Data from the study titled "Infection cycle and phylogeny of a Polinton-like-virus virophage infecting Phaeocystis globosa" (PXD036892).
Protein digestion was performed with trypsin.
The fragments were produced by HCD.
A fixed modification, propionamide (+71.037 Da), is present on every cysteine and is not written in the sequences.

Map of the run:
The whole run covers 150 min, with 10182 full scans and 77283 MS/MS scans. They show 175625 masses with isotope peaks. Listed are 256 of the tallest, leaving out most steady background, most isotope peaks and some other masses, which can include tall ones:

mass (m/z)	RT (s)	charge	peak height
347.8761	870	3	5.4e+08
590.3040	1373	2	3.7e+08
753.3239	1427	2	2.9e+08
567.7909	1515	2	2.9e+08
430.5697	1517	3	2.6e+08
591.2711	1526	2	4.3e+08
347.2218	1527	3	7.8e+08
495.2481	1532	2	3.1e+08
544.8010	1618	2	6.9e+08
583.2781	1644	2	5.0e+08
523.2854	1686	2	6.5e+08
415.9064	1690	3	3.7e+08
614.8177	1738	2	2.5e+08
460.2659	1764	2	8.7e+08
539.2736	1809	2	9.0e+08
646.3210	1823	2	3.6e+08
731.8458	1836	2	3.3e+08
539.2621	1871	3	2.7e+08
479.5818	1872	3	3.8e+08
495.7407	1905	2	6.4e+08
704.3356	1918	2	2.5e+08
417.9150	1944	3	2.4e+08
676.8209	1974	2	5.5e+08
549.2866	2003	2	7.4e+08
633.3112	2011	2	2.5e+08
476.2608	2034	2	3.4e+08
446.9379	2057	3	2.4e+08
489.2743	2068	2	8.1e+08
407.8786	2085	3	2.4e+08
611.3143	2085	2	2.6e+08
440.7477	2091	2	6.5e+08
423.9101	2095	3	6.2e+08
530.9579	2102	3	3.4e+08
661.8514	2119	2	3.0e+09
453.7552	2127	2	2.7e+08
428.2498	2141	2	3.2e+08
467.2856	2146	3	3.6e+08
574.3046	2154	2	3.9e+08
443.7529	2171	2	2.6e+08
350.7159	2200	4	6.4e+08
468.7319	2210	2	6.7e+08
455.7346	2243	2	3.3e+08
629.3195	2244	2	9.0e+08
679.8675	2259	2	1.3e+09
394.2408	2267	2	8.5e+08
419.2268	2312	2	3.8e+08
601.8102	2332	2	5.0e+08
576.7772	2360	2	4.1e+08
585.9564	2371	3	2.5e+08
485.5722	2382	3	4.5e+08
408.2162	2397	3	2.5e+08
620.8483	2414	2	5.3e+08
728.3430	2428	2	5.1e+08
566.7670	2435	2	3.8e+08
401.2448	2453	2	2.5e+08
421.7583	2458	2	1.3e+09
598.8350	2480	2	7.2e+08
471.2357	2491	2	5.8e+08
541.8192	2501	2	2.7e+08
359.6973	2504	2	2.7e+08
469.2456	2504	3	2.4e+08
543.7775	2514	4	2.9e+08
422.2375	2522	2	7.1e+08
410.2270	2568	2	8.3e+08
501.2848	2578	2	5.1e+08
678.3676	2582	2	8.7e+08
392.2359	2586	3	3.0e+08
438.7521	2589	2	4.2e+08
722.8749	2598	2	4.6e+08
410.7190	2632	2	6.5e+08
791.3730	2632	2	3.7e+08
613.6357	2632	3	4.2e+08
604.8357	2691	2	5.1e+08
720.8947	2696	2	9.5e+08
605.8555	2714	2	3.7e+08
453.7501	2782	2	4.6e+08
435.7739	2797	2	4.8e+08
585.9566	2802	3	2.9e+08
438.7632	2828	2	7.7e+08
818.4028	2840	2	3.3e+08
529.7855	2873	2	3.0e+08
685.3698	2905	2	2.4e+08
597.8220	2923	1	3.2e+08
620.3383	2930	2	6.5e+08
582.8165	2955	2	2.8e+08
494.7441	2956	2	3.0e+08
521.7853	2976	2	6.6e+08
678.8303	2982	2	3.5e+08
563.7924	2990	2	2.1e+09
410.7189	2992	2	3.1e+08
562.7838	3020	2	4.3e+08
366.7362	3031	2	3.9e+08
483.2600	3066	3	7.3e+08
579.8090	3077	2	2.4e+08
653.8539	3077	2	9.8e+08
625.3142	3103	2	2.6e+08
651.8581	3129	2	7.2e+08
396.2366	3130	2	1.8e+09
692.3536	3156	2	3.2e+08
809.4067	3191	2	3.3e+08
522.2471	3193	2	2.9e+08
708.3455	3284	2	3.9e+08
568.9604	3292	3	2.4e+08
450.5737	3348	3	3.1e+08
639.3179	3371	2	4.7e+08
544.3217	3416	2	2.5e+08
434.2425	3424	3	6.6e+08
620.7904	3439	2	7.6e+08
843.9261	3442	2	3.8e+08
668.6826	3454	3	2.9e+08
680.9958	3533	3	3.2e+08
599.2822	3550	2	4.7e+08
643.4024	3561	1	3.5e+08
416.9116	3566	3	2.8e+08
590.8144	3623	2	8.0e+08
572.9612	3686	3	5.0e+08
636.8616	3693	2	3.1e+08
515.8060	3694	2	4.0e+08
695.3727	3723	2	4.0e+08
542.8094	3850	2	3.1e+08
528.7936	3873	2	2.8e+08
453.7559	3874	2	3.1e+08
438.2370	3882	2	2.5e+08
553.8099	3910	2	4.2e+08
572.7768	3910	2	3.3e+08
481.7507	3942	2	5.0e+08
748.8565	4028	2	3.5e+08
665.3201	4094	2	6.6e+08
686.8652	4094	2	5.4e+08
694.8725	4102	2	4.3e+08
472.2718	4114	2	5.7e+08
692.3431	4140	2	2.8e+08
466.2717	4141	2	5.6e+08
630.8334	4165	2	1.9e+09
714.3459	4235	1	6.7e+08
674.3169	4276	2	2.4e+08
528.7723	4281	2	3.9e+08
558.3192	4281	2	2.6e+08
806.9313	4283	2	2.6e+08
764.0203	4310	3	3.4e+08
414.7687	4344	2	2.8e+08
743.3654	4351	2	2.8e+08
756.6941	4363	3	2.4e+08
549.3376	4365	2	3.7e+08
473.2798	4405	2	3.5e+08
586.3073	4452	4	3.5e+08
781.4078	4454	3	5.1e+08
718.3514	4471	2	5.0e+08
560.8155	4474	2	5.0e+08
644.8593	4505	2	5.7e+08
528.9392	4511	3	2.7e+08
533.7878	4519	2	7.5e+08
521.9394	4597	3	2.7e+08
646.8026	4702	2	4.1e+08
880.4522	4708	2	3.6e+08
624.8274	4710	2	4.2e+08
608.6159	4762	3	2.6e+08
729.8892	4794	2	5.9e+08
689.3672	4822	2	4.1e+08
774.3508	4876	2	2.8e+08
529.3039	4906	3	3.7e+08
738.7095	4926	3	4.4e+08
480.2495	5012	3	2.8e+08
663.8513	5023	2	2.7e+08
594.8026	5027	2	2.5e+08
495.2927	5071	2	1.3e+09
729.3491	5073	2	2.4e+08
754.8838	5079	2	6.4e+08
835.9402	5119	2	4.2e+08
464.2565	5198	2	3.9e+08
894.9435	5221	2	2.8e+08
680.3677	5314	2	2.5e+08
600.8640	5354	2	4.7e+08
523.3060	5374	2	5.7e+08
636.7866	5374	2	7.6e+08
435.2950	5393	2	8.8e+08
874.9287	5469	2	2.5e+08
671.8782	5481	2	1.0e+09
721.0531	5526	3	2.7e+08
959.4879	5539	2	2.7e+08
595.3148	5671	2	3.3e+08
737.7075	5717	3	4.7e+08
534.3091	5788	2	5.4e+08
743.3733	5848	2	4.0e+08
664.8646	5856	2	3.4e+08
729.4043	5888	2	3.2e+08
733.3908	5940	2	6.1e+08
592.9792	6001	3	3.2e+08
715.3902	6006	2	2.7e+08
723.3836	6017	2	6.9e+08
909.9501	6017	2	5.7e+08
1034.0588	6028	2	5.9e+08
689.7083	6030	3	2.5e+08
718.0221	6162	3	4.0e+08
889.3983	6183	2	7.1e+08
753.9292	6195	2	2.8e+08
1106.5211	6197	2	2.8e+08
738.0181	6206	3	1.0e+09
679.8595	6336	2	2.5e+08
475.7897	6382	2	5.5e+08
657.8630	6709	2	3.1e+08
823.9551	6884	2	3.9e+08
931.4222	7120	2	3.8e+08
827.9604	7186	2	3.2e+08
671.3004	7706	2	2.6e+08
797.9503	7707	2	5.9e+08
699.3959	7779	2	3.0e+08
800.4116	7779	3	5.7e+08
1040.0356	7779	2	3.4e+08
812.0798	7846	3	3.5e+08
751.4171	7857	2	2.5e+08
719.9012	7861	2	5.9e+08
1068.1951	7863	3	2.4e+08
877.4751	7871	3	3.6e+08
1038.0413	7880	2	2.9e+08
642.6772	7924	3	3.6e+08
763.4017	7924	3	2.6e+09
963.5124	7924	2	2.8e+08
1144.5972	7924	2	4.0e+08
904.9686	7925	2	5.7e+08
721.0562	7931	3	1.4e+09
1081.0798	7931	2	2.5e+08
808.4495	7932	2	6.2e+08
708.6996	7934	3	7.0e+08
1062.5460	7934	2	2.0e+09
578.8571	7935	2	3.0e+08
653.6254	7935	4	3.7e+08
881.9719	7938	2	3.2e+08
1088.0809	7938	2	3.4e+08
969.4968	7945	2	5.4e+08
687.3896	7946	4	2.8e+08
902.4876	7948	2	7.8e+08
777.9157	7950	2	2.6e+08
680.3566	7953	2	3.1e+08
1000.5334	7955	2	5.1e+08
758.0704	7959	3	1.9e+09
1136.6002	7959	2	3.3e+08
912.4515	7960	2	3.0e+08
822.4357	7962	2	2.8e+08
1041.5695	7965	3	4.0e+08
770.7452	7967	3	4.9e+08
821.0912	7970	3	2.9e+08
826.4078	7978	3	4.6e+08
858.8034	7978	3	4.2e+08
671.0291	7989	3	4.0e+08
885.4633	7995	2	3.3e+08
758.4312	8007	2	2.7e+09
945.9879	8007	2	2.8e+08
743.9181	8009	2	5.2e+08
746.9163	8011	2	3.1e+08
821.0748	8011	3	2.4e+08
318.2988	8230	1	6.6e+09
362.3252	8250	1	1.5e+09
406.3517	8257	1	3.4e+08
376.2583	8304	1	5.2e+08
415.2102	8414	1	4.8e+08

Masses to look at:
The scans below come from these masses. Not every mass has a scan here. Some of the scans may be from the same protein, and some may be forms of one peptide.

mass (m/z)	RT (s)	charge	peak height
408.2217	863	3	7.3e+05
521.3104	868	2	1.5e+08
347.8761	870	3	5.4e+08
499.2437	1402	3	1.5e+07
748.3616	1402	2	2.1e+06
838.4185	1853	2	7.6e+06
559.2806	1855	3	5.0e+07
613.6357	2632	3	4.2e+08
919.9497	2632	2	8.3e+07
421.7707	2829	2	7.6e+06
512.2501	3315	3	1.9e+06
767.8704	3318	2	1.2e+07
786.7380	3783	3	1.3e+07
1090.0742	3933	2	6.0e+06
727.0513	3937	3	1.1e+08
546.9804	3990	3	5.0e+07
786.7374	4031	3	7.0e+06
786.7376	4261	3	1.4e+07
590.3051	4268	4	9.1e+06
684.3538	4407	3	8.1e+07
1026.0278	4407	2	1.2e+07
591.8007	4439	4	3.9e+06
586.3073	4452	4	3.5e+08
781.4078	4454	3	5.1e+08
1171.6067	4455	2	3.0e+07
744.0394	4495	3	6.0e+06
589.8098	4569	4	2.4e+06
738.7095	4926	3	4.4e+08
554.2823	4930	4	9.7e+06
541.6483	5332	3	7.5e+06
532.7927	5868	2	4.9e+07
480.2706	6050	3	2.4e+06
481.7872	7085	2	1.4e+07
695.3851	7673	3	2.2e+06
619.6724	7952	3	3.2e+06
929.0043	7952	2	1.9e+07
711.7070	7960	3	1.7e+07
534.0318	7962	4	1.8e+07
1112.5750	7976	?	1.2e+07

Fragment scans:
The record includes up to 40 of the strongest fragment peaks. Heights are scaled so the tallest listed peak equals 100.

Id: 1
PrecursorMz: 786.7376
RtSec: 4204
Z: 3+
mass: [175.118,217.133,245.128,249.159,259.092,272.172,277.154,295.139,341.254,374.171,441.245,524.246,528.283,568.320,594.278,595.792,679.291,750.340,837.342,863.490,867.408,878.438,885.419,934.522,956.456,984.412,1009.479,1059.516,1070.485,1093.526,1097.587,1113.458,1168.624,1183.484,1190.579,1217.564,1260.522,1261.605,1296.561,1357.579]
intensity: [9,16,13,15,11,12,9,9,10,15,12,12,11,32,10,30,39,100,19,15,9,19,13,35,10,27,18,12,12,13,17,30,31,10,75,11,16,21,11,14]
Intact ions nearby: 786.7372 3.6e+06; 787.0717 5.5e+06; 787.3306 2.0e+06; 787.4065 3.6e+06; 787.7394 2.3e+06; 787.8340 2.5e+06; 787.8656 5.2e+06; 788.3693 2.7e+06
Best candidate: unknown

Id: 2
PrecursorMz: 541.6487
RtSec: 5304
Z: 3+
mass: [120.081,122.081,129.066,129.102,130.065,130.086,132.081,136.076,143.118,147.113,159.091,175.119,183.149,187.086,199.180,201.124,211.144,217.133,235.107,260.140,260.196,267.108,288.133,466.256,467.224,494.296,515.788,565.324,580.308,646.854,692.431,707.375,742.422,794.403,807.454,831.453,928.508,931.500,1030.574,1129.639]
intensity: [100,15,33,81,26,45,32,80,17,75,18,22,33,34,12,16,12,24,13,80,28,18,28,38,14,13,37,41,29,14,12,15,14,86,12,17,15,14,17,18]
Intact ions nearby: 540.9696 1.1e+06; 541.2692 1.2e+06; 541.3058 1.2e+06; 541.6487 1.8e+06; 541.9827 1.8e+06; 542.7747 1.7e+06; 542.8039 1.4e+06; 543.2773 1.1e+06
Best candidate: R[+14.0157]K[+14.0157]TVTAMDVVYALK
Confidence: favoured, 65%
Alternative assignments: R[+14.0157]KTVTAMD[+14.0157]VVYALK - outside chance, 10%; RK[+14.0157]TVTAMD[+14.0157]VVYALK - outside chance, 5%
Fragment assignments, taking the likeliest candidate:
* 129.102 = y1-H2O
* 130.086 = y1-NH3
* 136.076 = Imm-Y
* 147.113 = y1
* 260.196 = y2
* 466.256 = b8(2+)
* 494.296 = y4
* 515.788 = b9(2+)
* 565.324 = b10(2+)
* 646.854 = b11(2+)
* 692.431 = y6
* 807.454 = y7
* 931.500 = b8
* 1030.574 = b9
* 1129.639 = b10

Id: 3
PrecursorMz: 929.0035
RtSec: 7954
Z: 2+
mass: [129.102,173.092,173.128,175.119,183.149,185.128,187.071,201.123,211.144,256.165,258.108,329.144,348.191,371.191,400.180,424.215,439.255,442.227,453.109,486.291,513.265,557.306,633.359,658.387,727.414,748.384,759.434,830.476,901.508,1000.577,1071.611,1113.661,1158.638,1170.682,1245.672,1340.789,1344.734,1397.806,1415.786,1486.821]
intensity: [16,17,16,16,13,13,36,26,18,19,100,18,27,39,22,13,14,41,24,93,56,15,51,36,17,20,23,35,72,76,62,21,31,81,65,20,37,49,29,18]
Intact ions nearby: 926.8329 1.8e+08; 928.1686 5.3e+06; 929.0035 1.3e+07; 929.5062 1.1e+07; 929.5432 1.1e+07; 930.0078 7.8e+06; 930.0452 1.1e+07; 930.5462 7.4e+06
Best candidate: DAALAAVSSPLLDFPIEK
Confidence: secure, 99%
Alternative assignments: -
Fragment assignments:
* 129.102 = y1-H2O
* 183.149 = internal PL-CO
* 185.128 = internal AL
* 187.071 = b2
* 211.144 = internal PL
* 256.165 = internal AAL
* 258.108 = b3
* 371.191 = b4
* 424.215 = b5-H2O
* 439.255 = internal PLLD
* 442.227 = b5
* 486.291 = y4
* 513.265 = b6
* 633.359 = y5
* 748.384 = y6
* 1071.611 = y9
* 1158.638 = y10
* 1245.672 = y11
* 1344.734 = y12
* 1415.786 = y13
* 1486.821 = y14

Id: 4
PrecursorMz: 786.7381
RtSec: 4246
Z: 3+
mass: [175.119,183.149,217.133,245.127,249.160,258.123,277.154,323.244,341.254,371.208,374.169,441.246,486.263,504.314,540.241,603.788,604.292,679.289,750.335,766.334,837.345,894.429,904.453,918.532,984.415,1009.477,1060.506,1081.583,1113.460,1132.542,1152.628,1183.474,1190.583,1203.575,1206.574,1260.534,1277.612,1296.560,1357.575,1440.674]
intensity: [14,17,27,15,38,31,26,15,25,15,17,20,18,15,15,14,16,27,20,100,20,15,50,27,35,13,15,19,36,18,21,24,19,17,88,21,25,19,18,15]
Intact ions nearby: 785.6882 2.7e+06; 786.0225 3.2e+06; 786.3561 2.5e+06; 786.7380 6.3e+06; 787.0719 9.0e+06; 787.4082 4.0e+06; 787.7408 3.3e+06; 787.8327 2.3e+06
Best candidate: none found

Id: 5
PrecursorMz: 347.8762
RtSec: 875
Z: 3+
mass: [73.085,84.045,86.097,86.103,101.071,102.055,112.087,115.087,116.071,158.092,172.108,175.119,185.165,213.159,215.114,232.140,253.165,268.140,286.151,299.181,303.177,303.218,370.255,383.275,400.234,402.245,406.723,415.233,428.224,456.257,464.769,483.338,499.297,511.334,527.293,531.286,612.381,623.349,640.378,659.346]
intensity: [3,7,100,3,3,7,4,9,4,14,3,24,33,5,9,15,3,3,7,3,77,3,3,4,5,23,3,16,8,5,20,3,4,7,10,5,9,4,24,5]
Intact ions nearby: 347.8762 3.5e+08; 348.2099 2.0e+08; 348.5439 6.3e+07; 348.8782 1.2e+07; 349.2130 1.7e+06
Best candidate: LVR[+14.0157]QEVAGR
Confidence: probable, 90%
Alternative assignments: -
Fragment assignments:
* 84.045 = Imm-E-H2O
* 86.097 = Imm-L/I
* 101.071 = Imm-Q
* 102.055 = Imm-E
* 112.087 = Imm-R-NH3
* 158.092 = y1-NH3
* 175.119 = y1
* 185.165 = a2
* 213.159 = b2
* 215.114 = y2-NH3
* 232.140 = y2
* 286.151 = y3-NH3
* 299.181 = internal R[+14.0157]Q
* 303.177 = y3
* 383.275 = b3
* 402.245 = y4
* 406.723 = y7-NH3(2+)
* 415.233 = y7(2+)
* 428.224 = internal R[+14.0157]QE
* 456.257 = y8-NH3(2+)
* 464.769 = y8(2+)
* 483.338 = a4
* 511.334 = b4
* 527.293 = internal VR[+14.0157]QE
* 531.286 = y5
* 612.381 = a5
* 623.349 = b5-NH3
* 640.378 = b5
* 659.346 = y6

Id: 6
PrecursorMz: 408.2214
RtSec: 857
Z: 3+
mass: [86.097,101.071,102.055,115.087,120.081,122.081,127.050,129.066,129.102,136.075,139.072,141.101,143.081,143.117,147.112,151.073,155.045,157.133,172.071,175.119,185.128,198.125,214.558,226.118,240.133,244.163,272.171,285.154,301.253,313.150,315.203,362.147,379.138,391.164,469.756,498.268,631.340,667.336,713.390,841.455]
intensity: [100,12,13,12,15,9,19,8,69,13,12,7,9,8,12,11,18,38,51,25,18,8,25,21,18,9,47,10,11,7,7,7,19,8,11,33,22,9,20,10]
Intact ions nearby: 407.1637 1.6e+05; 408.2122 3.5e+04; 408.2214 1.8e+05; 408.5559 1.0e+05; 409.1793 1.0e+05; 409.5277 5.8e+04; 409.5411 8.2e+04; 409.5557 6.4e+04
Best candidate: GNLPQSKPEPR
Confidence: probable, 90%
Alternative assignments: -
Fragment assignments:
* 86.097 = Imm-L/I
* 101.071 = Imm-Q
* 102.055 = Imm-E
* 155.045 = b2-NH3
* 172.071 = b2
* 175.119 = y1
* 198.125 = internal PQ-CO
* 226.118 = internal PQ
* 272.171 = y2
* 285.154 = b3
* 313.150 = internal PQS
* 469.756 = y8(2+)
* 498.268 = y4
* 667.336 = internal PQSKPE
* 713.390 = y6
* 841.455 = y7

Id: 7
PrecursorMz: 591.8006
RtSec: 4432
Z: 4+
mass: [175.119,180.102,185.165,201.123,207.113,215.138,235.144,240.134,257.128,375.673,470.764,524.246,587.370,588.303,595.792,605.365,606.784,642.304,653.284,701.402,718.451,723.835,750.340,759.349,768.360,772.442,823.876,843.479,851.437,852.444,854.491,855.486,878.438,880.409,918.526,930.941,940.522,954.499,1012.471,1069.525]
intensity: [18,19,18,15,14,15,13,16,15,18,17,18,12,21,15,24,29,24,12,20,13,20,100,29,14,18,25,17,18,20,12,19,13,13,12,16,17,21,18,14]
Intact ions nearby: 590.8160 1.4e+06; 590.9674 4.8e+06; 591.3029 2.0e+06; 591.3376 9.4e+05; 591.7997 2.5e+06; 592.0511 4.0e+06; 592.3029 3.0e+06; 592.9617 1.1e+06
Best candidate: unidentified

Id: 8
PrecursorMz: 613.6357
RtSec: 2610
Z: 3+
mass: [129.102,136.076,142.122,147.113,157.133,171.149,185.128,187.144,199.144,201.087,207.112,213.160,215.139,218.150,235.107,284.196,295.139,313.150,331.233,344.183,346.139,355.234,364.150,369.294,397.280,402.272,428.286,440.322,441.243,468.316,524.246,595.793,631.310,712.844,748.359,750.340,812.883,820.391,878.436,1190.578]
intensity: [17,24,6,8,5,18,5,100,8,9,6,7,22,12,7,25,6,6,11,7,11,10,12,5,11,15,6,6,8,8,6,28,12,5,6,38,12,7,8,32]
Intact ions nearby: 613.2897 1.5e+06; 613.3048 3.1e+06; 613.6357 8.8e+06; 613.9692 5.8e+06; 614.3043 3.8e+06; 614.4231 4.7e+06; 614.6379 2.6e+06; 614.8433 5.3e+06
Best candidate: TIEAYAPSQKPEGERY
Confidence: secure, 99%
Alternative assignments: -
Fragment assignments:
* 136.076 = Imm-Y
* 187.144 = a2
* 201.087 = internal EA
* 207.112 = internal AY-CO
* 215.139 = b2
* 235.107 = internal AY
* 295.139 = internal PSQ-H2O
* 313.150 = internal PSQ
* 344.183 = b3
* 346.139 = internal EAY-H2O
* 364.150 = internal EAY
* 441.243 = internal PSQK
* 524.246 = y4
* 595.793 = y10(2+)
* 631.310 = y11(2+)
* 712.844 = y12(2+)
* 748.359 = y13(2+)
* 750.340 = y6
* 812.883 = y14(2+)
* 878.436 = y7
* 1190.578 = y10

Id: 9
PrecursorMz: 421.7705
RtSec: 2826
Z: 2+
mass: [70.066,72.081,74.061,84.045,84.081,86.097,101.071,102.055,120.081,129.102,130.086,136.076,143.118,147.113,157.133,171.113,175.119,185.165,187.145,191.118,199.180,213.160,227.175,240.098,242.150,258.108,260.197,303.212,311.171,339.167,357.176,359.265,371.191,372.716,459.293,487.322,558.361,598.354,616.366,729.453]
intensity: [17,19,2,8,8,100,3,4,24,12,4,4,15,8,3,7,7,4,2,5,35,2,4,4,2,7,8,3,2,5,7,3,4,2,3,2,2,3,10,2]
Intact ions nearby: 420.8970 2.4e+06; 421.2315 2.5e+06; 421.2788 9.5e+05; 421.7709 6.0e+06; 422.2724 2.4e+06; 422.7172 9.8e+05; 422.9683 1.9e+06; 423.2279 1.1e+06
Best candidate: LIEQVLK
Confidence: secure, 99%
Alternative assignments: -
Fragment assignments:
* 72.081 = Imm-V
* 84.045 = Imm-E-H2O
* 84.081 = Imm-K-NH3
* 86.097 = Imm-L/I
* 101.071 = Imm-Q
* 102.055 = Imm-E
* 129.102 = y1-H2O
* 130.086 = y1-NH3
* 147.113 = y1
* 185.165 = internal VL-CO
* 199.180 = a2
* 213.160 = internal VL
* 227.175 = b2
* 240.098 = internal EQ-H2O
* 258.108 = internal EQ
* 260.197 = y2
* 339.167 = internal EQV-H2O
* 357.176 = internal EQV
* 359.265 = y3
* 371.191 = internal IEQ
* 487.322 = y4
* 598.354 = y5-H2O
* 616.366 = y5
* 729.453 = y6

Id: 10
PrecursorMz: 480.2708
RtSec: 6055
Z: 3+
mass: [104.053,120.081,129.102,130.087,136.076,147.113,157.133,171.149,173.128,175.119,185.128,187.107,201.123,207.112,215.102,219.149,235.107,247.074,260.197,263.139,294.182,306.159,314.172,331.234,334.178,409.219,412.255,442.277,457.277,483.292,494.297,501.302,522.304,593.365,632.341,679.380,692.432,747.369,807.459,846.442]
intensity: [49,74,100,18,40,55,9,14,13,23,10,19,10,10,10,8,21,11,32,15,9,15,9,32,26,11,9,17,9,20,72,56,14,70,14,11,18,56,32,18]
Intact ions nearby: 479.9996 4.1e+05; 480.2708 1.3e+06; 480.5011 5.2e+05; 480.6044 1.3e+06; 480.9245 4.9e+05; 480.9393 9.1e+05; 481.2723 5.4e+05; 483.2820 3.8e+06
Best candidate: KTVTAMDVVYALK
Confidence: secure, 99%
Alternative assignments: -
Fragment assignments:
* 104.053 = Imm-M
* 129.102 = y1-H2O
* 130.087 = y1-NH3
* 136.076 = Imm-Y
* 147.113 = y1
* 157.133 = internal AL-CO
* 173.128 = internal TV-CO
* 185.128 = internal AL
* 187.107 = internal DV-CO
* 201.123 = internal TV
* 207.112 = internal YA-CO
* 215.102 = internal DV
* 235.107 = internal YA
* 247.074 = internal MD
* 260.197 = y2
* 263.139 = internal VY
* 314.172 = internal DVV
* 331.234 = y3
* 334.178 = internal VYA
* 412.255 = b4-H2O
* 483.292 = b5-H2O
* 494.297 = y4
* 501.302 = b5
* 593.365 = y5
* 632.341 = b6
* 692.432 = y6
* 747.369 = b7
* 807.459 = y7
* 846.442 = b8

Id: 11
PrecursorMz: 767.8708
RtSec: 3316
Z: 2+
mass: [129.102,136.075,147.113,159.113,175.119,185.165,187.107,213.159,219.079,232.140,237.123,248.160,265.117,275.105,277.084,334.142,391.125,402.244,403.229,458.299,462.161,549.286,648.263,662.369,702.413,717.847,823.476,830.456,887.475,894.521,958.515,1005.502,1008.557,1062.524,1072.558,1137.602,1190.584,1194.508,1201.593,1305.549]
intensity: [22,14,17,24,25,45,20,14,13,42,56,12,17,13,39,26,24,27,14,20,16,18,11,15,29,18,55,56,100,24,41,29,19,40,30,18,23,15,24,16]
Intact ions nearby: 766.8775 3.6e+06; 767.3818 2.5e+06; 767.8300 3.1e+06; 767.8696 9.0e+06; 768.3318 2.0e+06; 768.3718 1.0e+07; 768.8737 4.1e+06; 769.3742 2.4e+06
Best candidate: SVM[+15.9949]ENAGPALM[+15.9949]GIGR
Confidence: secure, 99%
Alternative assignments: -
Fragment assignments:
* 159.113 = a2
* 175.119 = y1
* 187.107 = b2
* 232.140 = y2
* 277.084 = internal M[+15.9949]E
* 334.142 = b3
* 391.125 = internal M[+15.9949]EN
* 402.244 = y4
* 462.161 = internal M[+15.9949]ENA
* 549.286 = y5
* 648.263 = b6
* 662.369 = y6
* 823.476 = y9-CH4SO
* 830.456 = y8
* 887.475 = y9
* 958.515 = y10
* 1008.557 = y11-CH4SO
* 1072.558 = y11
* 1137.602 = y12-CH4SO
* 1201.593 = y12

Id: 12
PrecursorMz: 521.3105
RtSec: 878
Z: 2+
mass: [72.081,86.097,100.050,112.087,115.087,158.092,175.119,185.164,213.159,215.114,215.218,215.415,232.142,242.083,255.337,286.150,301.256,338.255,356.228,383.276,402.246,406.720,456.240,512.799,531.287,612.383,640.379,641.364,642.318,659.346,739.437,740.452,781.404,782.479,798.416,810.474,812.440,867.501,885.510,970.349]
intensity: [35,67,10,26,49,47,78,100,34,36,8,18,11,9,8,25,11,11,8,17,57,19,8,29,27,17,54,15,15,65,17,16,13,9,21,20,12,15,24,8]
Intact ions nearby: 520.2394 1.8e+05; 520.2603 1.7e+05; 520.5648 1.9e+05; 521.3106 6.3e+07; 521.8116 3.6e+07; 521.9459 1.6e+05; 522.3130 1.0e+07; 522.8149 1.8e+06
Same neutral mass as scan 5, at another charge and at about the same time. The peaks in common include that scan's b2, b3, b5, y1, y2, y4, y5 and y6.
Best candidate: LVR[+14.0157]QEVAGR
Confidence: probable, 90%
Alternative assignments: -
Fragment assignments:
* 72.081 = Imm-V
* 86.097 = Imm-L/I
* 112.087 = Imm-R-NH3
* 158.092 = y1-NH3
* 175.119 = y1
* 185.164 = a2
* 213.159 = b2
* 215.114 = y2-NH3
* 232.142 = y2
* 286.150 = y3-NH3
* 383.276 = b3
* 402.246 = y4
* 406.720 = y7-NH3(2+)
* 512.799 = p-NH3(2+)
* 531.287 = y5
* 612.383 = a5
* 640.379 = b5
* 642.318 = y6-NH3
* 659.346 = y6
* 739.437 = b6
* 810.474 = b7
* 812.440 = y7-NH3
* 867.501 = b8

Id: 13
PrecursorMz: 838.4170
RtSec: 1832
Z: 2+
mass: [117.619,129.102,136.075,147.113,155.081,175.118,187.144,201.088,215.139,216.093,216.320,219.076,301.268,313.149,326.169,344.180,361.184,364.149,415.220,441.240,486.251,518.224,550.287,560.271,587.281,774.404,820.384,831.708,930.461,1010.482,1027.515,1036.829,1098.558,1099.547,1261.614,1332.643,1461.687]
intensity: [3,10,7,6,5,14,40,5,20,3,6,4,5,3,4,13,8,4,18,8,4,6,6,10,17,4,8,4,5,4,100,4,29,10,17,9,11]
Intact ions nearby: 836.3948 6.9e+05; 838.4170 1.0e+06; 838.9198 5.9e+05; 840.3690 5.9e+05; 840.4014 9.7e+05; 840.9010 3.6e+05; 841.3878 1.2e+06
Relative to scan 8, this peptide measures about 163.07 Da lighter. Recurring here: scan 8's b2 and b3. Shifted by that mass: scan 8's y4 to 361.184 (y3 here), y6 to 587.281 (y5 here), y10 to 1027.515 (y9 here).
Best candidate: TIEAYAPSQKPEGER
Confidence: secure, 99%
Alternative assignments: -
Fragment assignments:
* 136.075 = Imm-Y
* 175.118 = y1
* 187.144 = a2
* 201.088 = internal EA
* 215.139 = b2
* 313.149 = internal PSQ
* 326.169 = b3-H2O
* 344.180 = b3
* 361.184 = y3
* 364.149 = internal EAY
* 415.220 = b4
* 560.271 = b5-H2O
* 587.281 = y5
* 930.461 = y8
* 1010.482 = y9-NH3
* 1027.515 = y9
* 1098.558 = y10
* 1261.614 = y11
* 1332.643 = y12
* 1461.687 = y13

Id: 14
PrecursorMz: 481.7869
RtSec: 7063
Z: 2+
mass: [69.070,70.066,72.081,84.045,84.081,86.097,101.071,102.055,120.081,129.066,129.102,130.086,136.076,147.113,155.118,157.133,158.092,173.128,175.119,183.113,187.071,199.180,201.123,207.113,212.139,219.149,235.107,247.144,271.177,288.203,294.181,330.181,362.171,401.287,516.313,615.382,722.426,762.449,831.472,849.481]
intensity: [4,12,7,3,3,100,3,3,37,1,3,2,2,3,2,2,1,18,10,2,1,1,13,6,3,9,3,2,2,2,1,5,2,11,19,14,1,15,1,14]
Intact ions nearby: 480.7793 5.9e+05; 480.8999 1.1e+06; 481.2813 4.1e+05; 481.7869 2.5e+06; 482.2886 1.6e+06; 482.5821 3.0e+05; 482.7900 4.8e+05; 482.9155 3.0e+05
Best candidate: ISFVDILR
Confidence: secure, 99%
Alternative assignments: -
Fragment assignments:
* 72.081 = Imm-V
* 86.097 = Imm-L/I
* 120.081 = Imm-F
* 158.092 = y1-NH3
* 173.128 = a2
* 175.119 = y1
* 183.113 = b2-H2O
* 201.123 = b2
* 207.113 = internal SF-CO
* 219.149 = internal FV-CO
* 235.107 = internal SF
* 247.144 = internal FV
* 271.177 = y2-NH3
* 288.203 = y2
* 330.181 = b3-H2O
* 362.171 = internal FVD
* 401.287 = y3
* 516.313 = y4
* 615.382 = y5
* 762.449 = y6
* 831.472 = y7-H2O
* 849.481 = y7

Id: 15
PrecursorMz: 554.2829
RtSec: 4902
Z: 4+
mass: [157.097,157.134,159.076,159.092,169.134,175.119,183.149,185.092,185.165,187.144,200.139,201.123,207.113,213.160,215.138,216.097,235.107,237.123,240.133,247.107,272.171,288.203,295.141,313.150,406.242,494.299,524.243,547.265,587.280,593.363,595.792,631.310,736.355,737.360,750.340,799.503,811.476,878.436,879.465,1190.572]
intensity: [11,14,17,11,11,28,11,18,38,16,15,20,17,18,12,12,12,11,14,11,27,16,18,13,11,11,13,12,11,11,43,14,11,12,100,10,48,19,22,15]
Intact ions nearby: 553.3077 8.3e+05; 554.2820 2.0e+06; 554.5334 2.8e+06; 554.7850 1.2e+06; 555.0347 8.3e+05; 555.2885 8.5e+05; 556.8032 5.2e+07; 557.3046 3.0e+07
Against scan 8, the neutral mass is about 375.22 Da heavier. Shared peaks include that scan's y4, y6, y7, y10, y10(2+) and y11(2+).
Best candidate: LVYTIEAYAPSQKPEGERY
Confidence: probable, 90%
Alternative assignments: -
Fragment assignments:
* 185.165 = a2
* 213.160 = b2
* 295.141 = internal PSQ-H2O
* 313.150 = internal PSQ
* 524.243 = y4
* 547.265 = y9(2+)
* 587.280 = y10-NH3(2+)
* 595.792 = y10(2+)
* 631.310 = y11(2+)
* 750.340 = y6
* 878.436 = y7
* 1190.572 = y10

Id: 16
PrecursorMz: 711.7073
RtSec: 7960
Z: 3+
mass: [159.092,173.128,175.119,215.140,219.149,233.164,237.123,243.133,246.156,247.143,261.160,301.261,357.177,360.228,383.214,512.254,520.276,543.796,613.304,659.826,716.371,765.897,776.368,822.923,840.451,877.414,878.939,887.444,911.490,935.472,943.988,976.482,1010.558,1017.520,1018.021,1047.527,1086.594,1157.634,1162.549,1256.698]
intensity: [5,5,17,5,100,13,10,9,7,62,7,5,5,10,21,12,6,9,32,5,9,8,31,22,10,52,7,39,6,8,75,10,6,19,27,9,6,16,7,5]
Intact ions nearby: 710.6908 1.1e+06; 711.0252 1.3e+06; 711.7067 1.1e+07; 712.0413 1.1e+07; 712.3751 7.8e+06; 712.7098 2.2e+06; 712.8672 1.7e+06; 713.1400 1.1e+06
Best candidate: VFLENVIRDAVTYTEHAR
Confidence: secure, 99%
Alternative assignments: -
Fragment assignments:
* 175.119 = y1
* 215.140 = internal LE-CO
* 219.149 = a2
* 233.164 = internal FL-CO
* 243.133 = internal LE
* 246.156 = y2
* 247.143 = b2
* 261.160 = internal FL
* 357.177 = internal LEN
* 360.228 = b3
* 383.214 = y3
* 512.254 = y4
* 543.796 = b9(2+)
* 613.304 = y5
* 659.826 = y11(2+)
* 716.371 = y12(2+)
* 765.897 = y13(2+)
* 776.368 = y6
* 822.923 = y14(2+)
* 877.414 = y7
* 878.939 = y15-NH3(2+)
* 887.444 = y15(2+)
* 935.472 = b16-H2O(2+)
* 943.988 = y16(2+)
* 976.482 = y8
* 1017.520 = y17(2+)
* 1018.021 = y17(2+) isotope
* 1047.527 = y9
* 1086.594 = b9
* 1157.634 = b10
* 1162.549 = y10
* 1256.698 = b11

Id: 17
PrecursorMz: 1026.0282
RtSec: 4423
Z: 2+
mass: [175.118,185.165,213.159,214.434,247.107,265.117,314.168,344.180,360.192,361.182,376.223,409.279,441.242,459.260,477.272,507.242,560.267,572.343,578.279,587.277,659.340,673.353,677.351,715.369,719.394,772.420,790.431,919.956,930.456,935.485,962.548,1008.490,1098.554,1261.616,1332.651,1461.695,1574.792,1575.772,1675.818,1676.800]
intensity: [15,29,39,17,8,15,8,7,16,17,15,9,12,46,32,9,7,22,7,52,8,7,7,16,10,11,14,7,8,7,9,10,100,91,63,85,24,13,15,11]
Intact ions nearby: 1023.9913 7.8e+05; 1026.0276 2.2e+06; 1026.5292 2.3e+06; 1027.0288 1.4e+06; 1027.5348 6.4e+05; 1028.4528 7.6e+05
Against scan 15, this peptide measures about 163.06 Da lighter. Shared peaks include scan 15's b2. Shifted by that mass: scan 15's y4 to 361.182 (y3 here), y6 to 587.277 (y5 here), y7 to 715.369 (y6 here).
Best candidate: LVYTIEAYAPSQKPEGER
Confidence: secure, 99%
Alternative assignments: -
Fragment assignments:
* 175.118 = y1
* 185.165 = a2
* 213.159 = b2
* 247.107 = internal YT-H2O
* 265.117 = internal YT
* 314.168 = internal IEA
* 344.180 = internal TIE
* 361.182 = y3
* 376.223 = b3
* 441.242 = internal PSQK
* 459.260 = b4-H2O
* 477.272 = b4
* 507.242 = internal YTIE
* 572.343 = b5-H2O
* 587.277 = y5
* 715.369 = y6
* 719.394 = b6
* 772.420 = b7-H2O
* 790.431 = b7
* 919.956 = y16(2+)
* 930.456 = y8
* 935.485 = b8-H2O
* 1098.554 = y10
* 1261.616 = y11
* 1332.651 = y12
* 1461.695 = y13
* 1574.792 = y14
* 1675.818 = y15

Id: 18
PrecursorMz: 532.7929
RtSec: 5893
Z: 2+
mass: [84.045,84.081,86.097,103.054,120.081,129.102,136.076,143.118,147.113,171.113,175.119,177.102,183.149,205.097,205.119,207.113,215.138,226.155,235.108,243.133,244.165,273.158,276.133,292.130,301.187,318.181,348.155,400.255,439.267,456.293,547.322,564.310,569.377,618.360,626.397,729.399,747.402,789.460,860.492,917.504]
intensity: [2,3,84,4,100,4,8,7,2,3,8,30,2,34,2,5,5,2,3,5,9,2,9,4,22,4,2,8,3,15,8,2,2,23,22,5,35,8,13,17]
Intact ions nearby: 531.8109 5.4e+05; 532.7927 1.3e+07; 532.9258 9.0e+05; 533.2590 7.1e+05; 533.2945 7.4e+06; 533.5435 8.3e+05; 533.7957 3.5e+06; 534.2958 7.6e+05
Best candidate: none found

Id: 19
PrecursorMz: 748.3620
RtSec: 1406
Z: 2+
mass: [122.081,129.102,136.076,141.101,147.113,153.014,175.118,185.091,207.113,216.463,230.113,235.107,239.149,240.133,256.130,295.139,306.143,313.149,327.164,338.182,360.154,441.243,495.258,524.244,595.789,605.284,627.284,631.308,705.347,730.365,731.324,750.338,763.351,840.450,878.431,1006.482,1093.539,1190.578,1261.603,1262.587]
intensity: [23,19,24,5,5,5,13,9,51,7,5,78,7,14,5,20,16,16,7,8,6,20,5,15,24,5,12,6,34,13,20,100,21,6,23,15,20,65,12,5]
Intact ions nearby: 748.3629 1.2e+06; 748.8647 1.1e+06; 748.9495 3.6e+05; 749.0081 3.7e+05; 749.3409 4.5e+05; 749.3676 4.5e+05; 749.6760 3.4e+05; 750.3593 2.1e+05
Relative to scan 8, this peptide measures about 343.18 Da lighter. The peaks in common include that scan's y4, y6, y7, y10, y10(2+) and y11(2+).
Best candidate: AYAPSQKPEGERY
Confidence: secure, 99%
Alternative assignments: -
Fragment assignments:
* 136.076 = Imm-Y
* 185.091 = internal PS
* 207.113 = a2
* 235.107 = b2
* 256.130 = internal APS
* 295.139 = internal PSQ-H2O
* 306.143 = b3
* 313.149 = internal PSQ
* 338.182 = y2
* 441.243 = internal PSQK
* 524.244 = y4
* 595.789 = y10(2+)
* 631.308 = y11(2+)
* 750.338 = y6
* 878.431 = y7
* 1006.482 = y8
* 1093.539 = y9
* 1190.578 = y10
* 1261.603 = y11

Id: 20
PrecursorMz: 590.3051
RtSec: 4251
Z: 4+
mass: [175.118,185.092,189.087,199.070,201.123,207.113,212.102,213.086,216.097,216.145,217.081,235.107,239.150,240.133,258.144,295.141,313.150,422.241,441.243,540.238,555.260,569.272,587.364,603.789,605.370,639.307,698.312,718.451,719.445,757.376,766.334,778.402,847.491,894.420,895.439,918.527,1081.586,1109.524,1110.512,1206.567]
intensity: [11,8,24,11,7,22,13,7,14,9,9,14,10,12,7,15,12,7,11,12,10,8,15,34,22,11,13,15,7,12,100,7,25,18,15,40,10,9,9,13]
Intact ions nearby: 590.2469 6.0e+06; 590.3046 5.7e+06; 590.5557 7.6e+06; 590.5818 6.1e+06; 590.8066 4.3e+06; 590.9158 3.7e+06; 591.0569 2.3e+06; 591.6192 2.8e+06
Best candidate: unidentified

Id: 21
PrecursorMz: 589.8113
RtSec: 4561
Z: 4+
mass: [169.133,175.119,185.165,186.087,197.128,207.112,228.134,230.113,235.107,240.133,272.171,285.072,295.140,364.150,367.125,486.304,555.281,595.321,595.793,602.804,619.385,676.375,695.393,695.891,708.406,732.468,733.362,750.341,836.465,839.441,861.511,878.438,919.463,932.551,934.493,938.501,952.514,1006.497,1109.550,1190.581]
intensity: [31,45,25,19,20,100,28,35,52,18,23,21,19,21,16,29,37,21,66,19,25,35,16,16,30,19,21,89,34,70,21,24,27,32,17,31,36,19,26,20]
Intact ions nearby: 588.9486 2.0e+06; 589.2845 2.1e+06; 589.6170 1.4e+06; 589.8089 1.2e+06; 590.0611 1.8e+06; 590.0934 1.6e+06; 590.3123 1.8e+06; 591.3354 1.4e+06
Best candidate: K[+14.0157]LVYTIEAYAPSQKPEGERY
Confidence: outside chance, 35%
Alternative assignments: -
Fragment assignments:
* 169.133 = b3-H2O(2+)
* 364.150 = internal EAY
* 595.793 = y10(2+)
* 619.385 = b5
* 732.468 = b6
* 750.341 = y6
* 861.511 = b7
* 878.438 = y7
* 932.551 = b8
* 1006.497 = y8
* 1190.581 = y10

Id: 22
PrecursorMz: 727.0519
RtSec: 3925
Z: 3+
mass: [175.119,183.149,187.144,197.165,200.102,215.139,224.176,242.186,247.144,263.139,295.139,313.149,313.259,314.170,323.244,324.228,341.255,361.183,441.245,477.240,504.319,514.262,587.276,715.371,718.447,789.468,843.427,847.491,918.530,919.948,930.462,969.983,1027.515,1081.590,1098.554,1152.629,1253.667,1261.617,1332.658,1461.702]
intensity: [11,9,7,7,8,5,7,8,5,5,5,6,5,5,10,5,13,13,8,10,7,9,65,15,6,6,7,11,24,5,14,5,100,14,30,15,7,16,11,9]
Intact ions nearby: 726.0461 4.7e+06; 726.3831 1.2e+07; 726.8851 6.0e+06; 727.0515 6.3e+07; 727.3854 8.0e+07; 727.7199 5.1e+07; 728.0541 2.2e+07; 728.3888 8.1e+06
Compared with scan 17, this peptide measures about 128.09 Da heavier. The peaks in common include scan 17's y5, y6, y8, y10, y11, y12, y13 and y16(2+). Moved by the same mass: scan 17's b2 to 341.255 (b3 here), b3 to 504.319 (b4 here), b6 to 847.491 (b7 here), b7 to 918.530 (b8 here).
Best candidate: KLVYTIEAYAPSQKPEGER
Confidence: secure, 99%
Alternative assignments: -
Fragment assignments:
* 175.119 = y1
* 187.144 = internal TI-CO
* 215.139 = internal TI
* 224.176 = b2-H2O
* 242.186 = b2
* 263.139 = internal VY
* 295.139 = internal PSQ-H2O
* 313.149 = internal PSQ
* 313.259 = a3
* 314.170 = internal IEA
* 323.244 = b3-H2O
* 324.228 = b3-NH3
* 341.255 = b3
* 361.183 = y3
* 441.245 = internal PSQK
* 504.319 = b4
* 514.262 = y9(2+)
* 587.276 = y5
* 715.371 = y6
* 718.447 = b6
* 843.427 = y7
* 847.491 = b7
* 918.530 = b8
* 919.948 = y16(2+)
* 930.462 = y8
* 1027.515 = y9
* 1081.590 = b9
* 1098.554 = y10
* 1152.629 = b10
* 1261.617 = y11
* 1332.658 = y12
* 1461.702 = y13

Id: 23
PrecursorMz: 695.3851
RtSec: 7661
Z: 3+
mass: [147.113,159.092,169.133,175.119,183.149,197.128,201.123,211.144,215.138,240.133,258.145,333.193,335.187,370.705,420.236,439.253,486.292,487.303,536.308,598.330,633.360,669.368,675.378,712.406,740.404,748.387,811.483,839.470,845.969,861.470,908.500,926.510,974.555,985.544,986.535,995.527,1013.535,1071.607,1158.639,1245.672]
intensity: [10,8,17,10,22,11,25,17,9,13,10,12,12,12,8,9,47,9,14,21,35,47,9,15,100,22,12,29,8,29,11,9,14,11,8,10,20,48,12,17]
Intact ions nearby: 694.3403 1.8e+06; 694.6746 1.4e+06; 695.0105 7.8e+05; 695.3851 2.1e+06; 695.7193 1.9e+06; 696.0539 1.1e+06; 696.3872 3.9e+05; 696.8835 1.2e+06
Against scan 3, the neutral mass is about 227.14 Da heavier. The peaks in common include that scan's y4, y5, y6, y9, y10 and y11. Shifted by that mass: scan 3's b4 to 598.330 (b6 here), b5 to 669.368 (b7 here), b6 to 740.404 (b8 here).
Best candidate: ARDAALAAVSSPLLDFPIEK
Confidence: secure, 99%
Alternative assignments: -
Fragment assignments:
* 147.113 = y1
* 183.149 = internal PL-CO
* 211.144 = internal PL
* 258.145 = y2-H2O
* 335.187 = b7(2+)
* 370.705 = b8(2+)
* 420.236 = b9(2+)
* 439.253 = internal PLLD
* 486.292 = y4
* 536.308 = y9(2+)
* 598.330 = b6
* 633.360 = y5
* 669.368 = b7
* 712.406 = a8
* 740.404 = b8
* 748.387 = y6
* 811.483 = a9
* 839.470 = b9
* 861.470 = y7
* 908.500 = b10-H2O
* 926.510 = b10
* 974.555 = y8
* 985.544 = a11
* 995.527 = b11-H2O
* 1013.535 = b11
* 1071.607 = y9
* 1158.639 = y10
* 1245.672 = y11

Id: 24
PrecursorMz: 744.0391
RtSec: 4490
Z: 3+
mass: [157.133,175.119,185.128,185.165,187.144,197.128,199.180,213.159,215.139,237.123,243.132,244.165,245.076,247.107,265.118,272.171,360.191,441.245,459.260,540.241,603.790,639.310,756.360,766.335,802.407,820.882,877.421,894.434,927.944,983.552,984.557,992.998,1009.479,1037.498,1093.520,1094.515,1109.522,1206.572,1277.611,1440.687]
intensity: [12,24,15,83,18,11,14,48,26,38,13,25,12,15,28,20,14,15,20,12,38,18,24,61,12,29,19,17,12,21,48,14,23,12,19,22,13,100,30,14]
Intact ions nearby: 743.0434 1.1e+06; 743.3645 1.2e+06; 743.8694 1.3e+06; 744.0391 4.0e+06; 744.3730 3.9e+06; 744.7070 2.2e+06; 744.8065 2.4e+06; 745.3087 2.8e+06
Best candidate: no reliable match

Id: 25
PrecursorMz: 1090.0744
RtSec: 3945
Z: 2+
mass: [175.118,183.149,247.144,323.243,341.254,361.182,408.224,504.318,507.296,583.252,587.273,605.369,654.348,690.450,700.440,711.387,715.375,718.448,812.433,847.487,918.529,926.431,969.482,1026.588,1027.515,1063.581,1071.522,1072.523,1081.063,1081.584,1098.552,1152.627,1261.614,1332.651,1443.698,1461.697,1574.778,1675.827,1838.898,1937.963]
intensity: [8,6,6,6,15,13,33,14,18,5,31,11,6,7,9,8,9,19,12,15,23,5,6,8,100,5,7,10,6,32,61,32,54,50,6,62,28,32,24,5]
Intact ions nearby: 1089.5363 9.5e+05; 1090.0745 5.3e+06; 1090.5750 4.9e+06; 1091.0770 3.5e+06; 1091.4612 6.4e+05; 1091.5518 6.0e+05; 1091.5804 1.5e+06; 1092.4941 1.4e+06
Same neutral mass as scan 22, in a different charge state and at about the same time. The peaks in common include scan 22's y3, y5, y6, y9, y10, y11, y12 and y13.
Best candidate: KLVYTIEAYAPSQKPEGER
Confidence: secure, 99%
Alternative assignments: -
Fragment assignments:
* 175.118 = y1
* 323.243 = b3-H2O
* 341.254 = b3
* 361.182 = y3
* 504.318 = b4
* 587.273 = y5
* 605.369 = b5
* 690.450 = a6
* 700.440 = b6-H2O
* 715.375 = y6
* 718.448 = b6
* 847.487 = b7
* 918.529 = b8
* 969.482 = y17(2+)
* 1027.515 = y9
* 1063.581 = b9-H2O
* 1081.063 = p-H2O(2+)
* 1081.584 = b9
* 1098.552 = y10
* 1152.627 = b10
* 1261.614 = y11
* 1332.651 = y12
* 1461.697 = y13
* 1574.778 = y14
* 1675.827 = y15
* 1838.898 = y16
* 1937.963 = y17

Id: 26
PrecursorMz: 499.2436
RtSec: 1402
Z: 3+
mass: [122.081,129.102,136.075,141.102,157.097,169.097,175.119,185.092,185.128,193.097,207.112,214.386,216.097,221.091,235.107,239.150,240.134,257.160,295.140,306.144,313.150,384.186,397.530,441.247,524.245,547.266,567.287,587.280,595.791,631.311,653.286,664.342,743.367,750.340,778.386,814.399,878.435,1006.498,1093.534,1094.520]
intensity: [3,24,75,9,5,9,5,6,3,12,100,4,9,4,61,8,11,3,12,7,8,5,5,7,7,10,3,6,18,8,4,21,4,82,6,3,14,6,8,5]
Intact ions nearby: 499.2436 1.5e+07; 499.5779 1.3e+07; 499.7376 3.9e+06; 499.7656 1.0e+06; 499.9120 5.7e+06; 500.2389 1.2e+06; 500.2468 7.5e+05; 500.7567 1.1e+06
Same neutral mass as scan 19, in a different charge state and at about the same time. Recurring here: that scan's b3, y4, y6, y7, y8, y9, y10(2+) and y11(2+).
Best candidate: AYAPSQKPEGERY
Confidence: secure, 99%
Alternative assignments: -
Fragment assignments:
* 136.075 = Imm-Y
* 141.102 = internal AP-CO
* 157.097 = internal PS-CO
* 169.097 = internal AP
* 185.092 = internal PS
* 207.112 = a2
* 216.097 = internal SQ
* 235.107 = b2
* 257.160 = internal QK
* 295.140 = internal PSQ-H2O
* 306.144 = b3
* 313.150 = internal PSQ
* 384.186 = internal APSQ
* 397.530 = y10(3+)
* 441.247 = internal PSQK
* 524.245 = y4
* 547.266 = y9(2+)
* 587.280 = y10-NH3(2+)
* 595.791 = y10(2+)
* 631.311 = y11(2+)
* 653.286 = y5
* 750.340 = y6
* 878.435 = y7
* 1006.498 = y8
* 1093.534 = y9

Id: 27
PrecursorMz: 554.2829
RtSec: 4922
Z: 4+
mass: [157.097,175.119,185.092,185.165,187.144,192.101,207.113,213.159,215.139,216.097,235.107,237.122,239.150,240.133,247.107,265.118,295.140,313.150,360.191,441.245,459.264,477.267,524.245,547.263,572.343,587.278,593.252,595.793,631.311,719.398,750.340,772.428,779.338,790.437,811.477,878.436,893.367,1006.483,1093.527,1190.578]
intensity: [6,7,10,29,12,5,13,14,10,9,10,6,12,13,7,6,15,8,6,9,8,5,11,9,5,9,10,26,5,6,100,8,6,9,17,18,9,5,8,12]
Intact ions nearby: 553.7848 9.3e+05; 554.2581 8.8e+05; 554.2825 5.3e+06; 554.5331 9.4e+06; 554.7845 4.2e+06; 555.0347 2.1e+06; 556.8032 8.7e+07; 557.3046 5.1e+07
The same precursor as scan 15 and at about the same time. Recurring here: scan 15's b2, y4, y6, y7, y9(2+), y10, y10(2+) and y11(2+).
Best candidate: LVYTIEAYAPSQKPEGERY
Confidence: secure, 99%
Alternative assignments: -
Fragment assignments:
* 157.097 = internal PS-CO
* 185.092 = internal PS
* 185.165 = a2
* 187.144 = internal TI-CO
* 207.113 = internal AY-CO
* 213.159 = b2
* 215.139 = internal TI
* 216.097 = internal SQ
* 235.107 = internal AY
* 237.122 = internal YT-CO
* 247.107 = internal YT-H2O
* 265.118 = internal YT
* 295.140 = internal PSQ-H2O
* 313.150 = internal PSQ
* 441.245 = internal PSQK
* 459.264 = b4-H2O
* 477.267 = b4
* 524.245 = y4
* 547.263 = y9(2+)
* 572.343 = b5-H2O
* 587.278 = y10-NH3(2+)
* 595.793 = y10(2+)
* 631.311 = y11(2+)
* 719.398 = b6
* 750.340 = y6
* 772.428 = b7-H2O
* 790.437 = b7
* 878.436 = y7
* 1093.527 = y9
* 1190.578 = y10

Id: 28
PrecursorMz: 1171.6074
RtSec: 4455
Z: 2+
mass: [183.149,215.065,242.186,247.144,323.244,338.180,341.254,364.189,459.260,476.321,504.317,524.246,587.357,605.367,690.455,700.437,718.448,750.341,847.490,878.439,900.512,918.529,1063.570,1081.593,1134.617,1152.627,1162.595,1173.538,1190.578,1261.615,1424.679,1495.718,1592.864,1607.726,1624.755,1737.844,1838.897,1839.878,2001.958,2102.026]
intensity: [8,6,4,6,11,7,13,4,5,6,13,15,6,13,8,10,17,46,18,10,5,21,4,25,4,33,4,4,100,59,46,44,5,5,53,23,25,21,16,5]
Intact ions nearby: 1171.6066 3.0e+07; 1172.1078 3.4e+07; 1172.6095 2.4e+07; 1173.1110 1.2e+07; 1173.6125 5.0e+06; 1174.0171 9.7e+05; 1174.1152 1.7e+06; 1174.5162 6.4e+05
Against scan 15, the neutral mass is about 128.10 Da heavier. The peaks in common include scan 15's y4, y6, y7 and y10. Moved by the same mass: scan 15's b2 to 341.254 (b3 here).
Best candidate: KLVYTIEAYAPSQKPEGERY
Confidence: secure, 99%
Alternative assignments: -
Fragment assignments:
* 242.186 = b2
* 323.244 = b3-H2O
* 338.180 = y2
* 341.254 = b3
* 364.189 = internal VYT
* 476.321 = a4
* 504.317 = b4
* 524.246 = y4
* 587.357 = b5-H2O
* 605.367 = b5
* 690.455 = a6
* 700.437 = b6-H2O
* 718.448 = b6
* 750.341 = y6
* 847.490 = b7
* 878.439 = y7
* 900.512 = b8-H2O
* 918.529 = b8
* 1081.593 = b9
* 1134.617 = b10-H2O
* 1152.627 = b10
* 1162.595 = p-H2O(2+)
* 1190.578 = y10
* 1261.615 = y11
* 1424.679 = y12
* 1495.718 = y13
* 1592.864 = b14
* 1607.726 = y14-NH3
* 1624.755 = y14
* 1737.844 = y15
* 1838.897 = y16
* 2001.958 = y17

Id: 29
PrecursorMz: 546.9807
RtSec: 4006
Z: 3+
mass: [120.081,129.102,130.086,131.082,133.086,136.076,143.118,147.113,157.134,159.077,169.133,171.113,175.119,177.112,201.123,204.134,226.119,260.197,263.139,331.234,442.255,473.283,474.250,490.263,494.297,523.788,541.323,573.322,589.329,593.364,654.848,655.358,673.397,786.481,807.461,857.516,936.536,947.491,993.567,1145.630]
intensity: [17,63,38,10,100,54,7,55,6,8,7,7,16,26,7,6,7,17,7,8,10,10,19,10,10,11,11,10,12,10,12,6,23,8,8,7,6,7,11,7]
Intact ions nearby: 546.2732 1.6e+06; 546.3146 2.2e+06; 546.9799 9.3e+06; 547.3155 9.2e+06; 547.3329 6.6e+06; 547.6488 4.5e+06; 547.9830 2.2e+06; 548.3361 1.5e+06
Relative to scan 10, this peptide measures about 200.13 Da heavier. Recurring here: scan 10's y1, y2, y3, y4, y5 and y7. Shifted by that mass: scan 10's b7 to 947.491 (b8 here).
Best candidate: R[+14.0157]K[+14.0157]TVTAM[+15.9949]DVVYALK
Confidence: favoured, 65%
Alternative assignments: R[+14.0157]KTVTAM[+15.9949]D[+14.0157]VVYALK - outside chance, 10%; RK[+14.0157]TVTAM[+15.9949]D[+14.0157]VVYALK - outside chance, 10%
Fragment assignments, taking the likeliest candidate:
* 129.102 = y1-H2O
* 130.086 = y1-NH3
* 136.076 = Imm-Y
* 147.113 = y1
* 260.197 = y2
* 331.234 = y3
* 474.250 = b8(2+)
* 494.297 = y4
* 523.788 = b9(2+)
* 573.322 = b10(2+)
* 593.364 = y5
* 654.848 = b11(2+)
* 807.461 = y7
* 947.491 = b8
* 1145.630 = b10

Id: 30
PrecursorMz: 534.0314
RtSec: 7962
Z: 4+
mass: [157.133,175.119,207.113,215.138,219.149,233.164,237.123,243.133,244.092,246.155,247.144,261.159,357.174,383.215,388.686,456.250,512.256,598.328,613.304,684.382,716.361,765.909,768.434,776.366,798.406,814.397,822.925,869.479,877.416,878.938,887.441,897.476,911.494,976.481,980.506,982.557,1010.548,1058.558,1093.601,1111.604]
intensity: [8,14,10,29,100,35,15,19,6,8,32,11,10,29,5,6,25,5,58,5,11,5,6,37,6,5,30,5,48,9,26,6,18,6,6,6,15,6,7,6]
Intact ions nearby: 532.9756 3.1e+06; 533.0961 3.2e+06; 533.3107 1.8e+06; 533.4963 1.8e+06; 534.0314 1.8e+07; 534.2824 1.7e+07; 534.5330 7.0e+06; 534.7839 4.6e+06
The same neutral mass as scan 16, at another charge and at about the same time. The peaks in common include that scan's y5, y6, y7, y8, y12(2+), y13(2+), y14(2+) and y15(2+).
Best candidate: VFLENVIRDAVTYTEHAR
Confidence: secure, 99%
Alternative assignments: -
Fragment assignments:
* 175.119 = y1
* 215.138 = internal LE-CO
* 219.149 = a2
* 233.164 = internal FL-CO
* 243.133 = internal LE
* 244.092 = internal EN
* 246.155 = y2
* 247.144 = b2
* 261.159 = internal FL
* 357.174 = internal LEN
* 383.215 = y3
* 388.686 = y6(2+)
* 512.256 = y4
* 613.304 = y5
* 716.361 = y12(2+)
* 765.909 = y13(2+)
* 776.366 = y6
* 822.925 = y14(2+)
* 877.416 = y7
* 878.938 = y15-NH3(2+)
* 887.441 = y15(2+)
* 976.481 = y8

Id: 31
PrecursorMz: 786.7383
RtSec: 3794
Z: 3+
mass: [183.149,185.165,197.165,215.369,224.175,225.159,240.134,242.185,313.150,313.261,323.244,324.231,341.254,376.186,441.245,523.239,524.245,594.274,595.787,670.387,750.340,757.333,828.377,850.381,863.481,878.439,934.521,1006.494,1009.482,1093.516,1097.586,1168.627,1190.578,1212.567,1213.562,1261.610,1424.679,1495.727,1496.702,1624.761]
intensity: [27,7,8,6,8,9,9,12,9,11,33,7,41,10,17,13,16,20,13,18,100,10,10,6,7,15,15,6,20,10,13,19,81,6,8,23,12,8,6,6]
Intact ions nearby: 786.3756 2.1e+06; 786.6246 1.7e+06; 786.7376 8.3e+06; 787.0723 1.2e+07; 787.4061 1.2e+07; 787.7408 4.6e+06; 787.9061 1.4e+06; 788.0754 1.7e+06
Best candidate: no reliable match

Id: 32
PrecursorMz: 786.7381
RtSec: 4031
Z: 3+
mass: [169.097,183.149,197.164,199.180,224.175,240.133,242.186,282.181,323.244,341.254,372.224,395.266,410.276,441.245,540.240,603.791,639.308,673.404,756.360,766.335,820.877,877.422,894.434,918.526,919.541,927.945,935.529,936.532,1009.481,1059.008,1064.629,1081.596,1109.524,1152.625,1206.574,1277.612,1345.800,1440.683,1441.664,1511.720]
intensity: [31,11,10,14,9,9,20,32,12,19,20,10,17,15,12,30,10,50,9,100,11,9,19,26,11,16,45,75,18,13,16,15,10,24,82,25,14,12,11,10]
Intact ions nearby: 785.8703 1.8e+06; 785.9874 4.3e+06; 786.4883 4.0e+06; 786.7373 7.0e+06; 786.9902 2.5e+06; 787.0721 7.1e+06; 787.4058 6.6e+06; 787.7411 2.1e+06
Best candidate: unidentified

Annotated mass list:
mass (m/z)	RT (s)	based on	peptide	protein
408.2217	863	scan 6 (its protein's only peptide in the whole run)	GNLPQSKPEPR	RRM domain-containing protein (A0A7S0HMJ1) (rests on one peptide)
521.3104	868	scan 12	LVR[+14.0157]QEVAGR	rbcS
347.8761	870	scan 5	LVR[+14.0157]QEVAGR	rbcS
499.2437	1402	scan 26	AYAPSQKPEGERY	rbcS
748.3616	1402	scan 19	AYAPSQKPEGERY	rbcS
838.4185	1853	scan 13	TIEAYAPSQKPEGER	rbcS
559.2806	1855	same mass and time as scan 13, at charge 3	TIEAYAPSQKPEGER	rbcS
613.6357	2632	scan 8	TIEAYAPSQKPEGERY	rbcS
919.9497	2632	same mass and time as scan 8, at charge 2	TIEAYAPSQKPEGERY	rbcS
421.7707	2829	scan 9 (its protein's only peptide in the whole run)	LIEQVLK	Uncharacterized protein (A0A7S0EBH5) (rests on one peptide)
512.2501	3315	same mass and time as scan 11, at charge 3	SVM[+15.9949]ENAGPALM[+15.9949]GIGR	Tubulin/FtsZ 2-layer sandwich domain-containing protein (A0A7S0EFR3)
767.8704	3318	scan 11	SVM[+15.9949]ENAGPALM[+15.9949]GIGR	Tubulin/FtsZ 2-layer sandwich domain-containing protein (A0A7S0EFR3)
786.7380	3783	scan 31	unknown	-
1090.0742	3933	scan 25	KLVYTIEAYAPSQKPEGER	rbcS
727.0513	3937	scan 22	KLVYTIEAYAPSQKPEGER	rbcS
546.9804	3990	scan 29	R[+14.0157]K[+14.0157]TVTAM[+15.9949]DVVYALK (site uncertain)	Histone H4 (A0A7S0NAG5)
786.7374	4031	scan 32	unknown	-
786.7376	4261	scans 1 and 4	unknown	-
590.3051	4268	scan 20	unknown	-
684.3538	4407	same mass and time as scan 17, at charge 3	LVYTIEAYAPSQKPEGER	rbcS
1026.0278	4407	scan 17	LVYTIEAYAPSQKPEGER	rbcS
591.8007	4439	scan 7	unknown	-
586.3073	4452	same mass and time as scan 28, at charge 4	KLVYTIEAYAPSQKPEGERY	rbcS
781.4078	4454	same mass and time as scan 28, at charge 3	KLVYTIEAYAPSQKPEGERY	rbcS
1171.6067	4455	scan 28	KLVYTIEAYAPSQKPEGERY	rbcS
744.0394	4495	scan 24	unknown	-
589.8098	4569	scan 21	K[+14.0157]LVYTIEAYAPSQKPEGERY (only a guess)	rbcS, if the peptide is right
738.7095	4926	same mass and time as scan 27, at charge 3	LVYTIEAYAPSQKPEGERY	rbcS
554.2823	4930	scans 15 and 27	LVYTIEAYAPSQKPEGERY	rbcS
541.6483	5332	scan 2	R[+14.0157]K[+14.0157]TVTAMDVVYALK (uncertain)	Histone H4 (A0A7S0NAG5), if the peptide is right
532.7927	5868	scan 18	unknown	-
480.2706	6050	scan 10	KTVTAMDVVYALK	Histone H4 (A0A7S0NAG5)
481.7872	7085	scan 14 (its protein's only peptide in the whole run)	ISFVDILR	peptide-methionine (S)-S-oxide reductase (A0A7S0F3Q0) (rests on one peptide)
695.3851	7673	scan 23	ARDAALAAVSSPLLDFPIEK	Tubulin/FtsZ 2-layer sandwich domain-containing protein (A0A7S0EFR3)
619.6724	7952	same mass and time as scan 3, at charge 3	DAALAAVSSPLLDFPIEK	Tubulin/FtsZ 2-layer sandwich domain-containing protein (A0A7S0EFR3)
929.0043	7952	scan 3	DAALAAVSSPLLDFPIEK	Tubulin/FtsZ 2-layer sandwich domain-containing protein (A0A7S0EFR3)
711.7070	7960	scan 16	VFLENVIRDAVTYTEHAR	Histone H4 (A0A7S0NAG5)
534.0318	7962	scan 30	VFLENVIRDAVTYTEHAR	Histone H4 (A0A7S0NAG5)
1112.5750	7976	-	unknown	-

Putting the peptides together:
- Scans 3, 11 and 23: 3 peptides of Tubulin/FtsZ 2-layer sandwich domain-containing protein (PANT1444_LOCUS8147, A0A7S0EFR3, Phaeocystis antarctica). These scans cover residues 53-67 and 74-93 of its 214 residues.
- Scans 5, 8, 12, 13, 15, 17, 19, 22, 25, 26, 27 and 28: 8 peptides of Multifunctional fusion protein (rbcS, G9FID9, Phaeocystis antarctica). These scans cover residues 111-139 of its 139 residues. Scan 21 may belong here too.
- Scans 10, 16, 29 and 30: 3 peptides of Histone H4 (PANT1444_LOCUS17313, A0A7S0NAG5, Phaeocystis antarctica). These scans cover residues 61-92 of its 103 residues. Scan 2 may belong here too.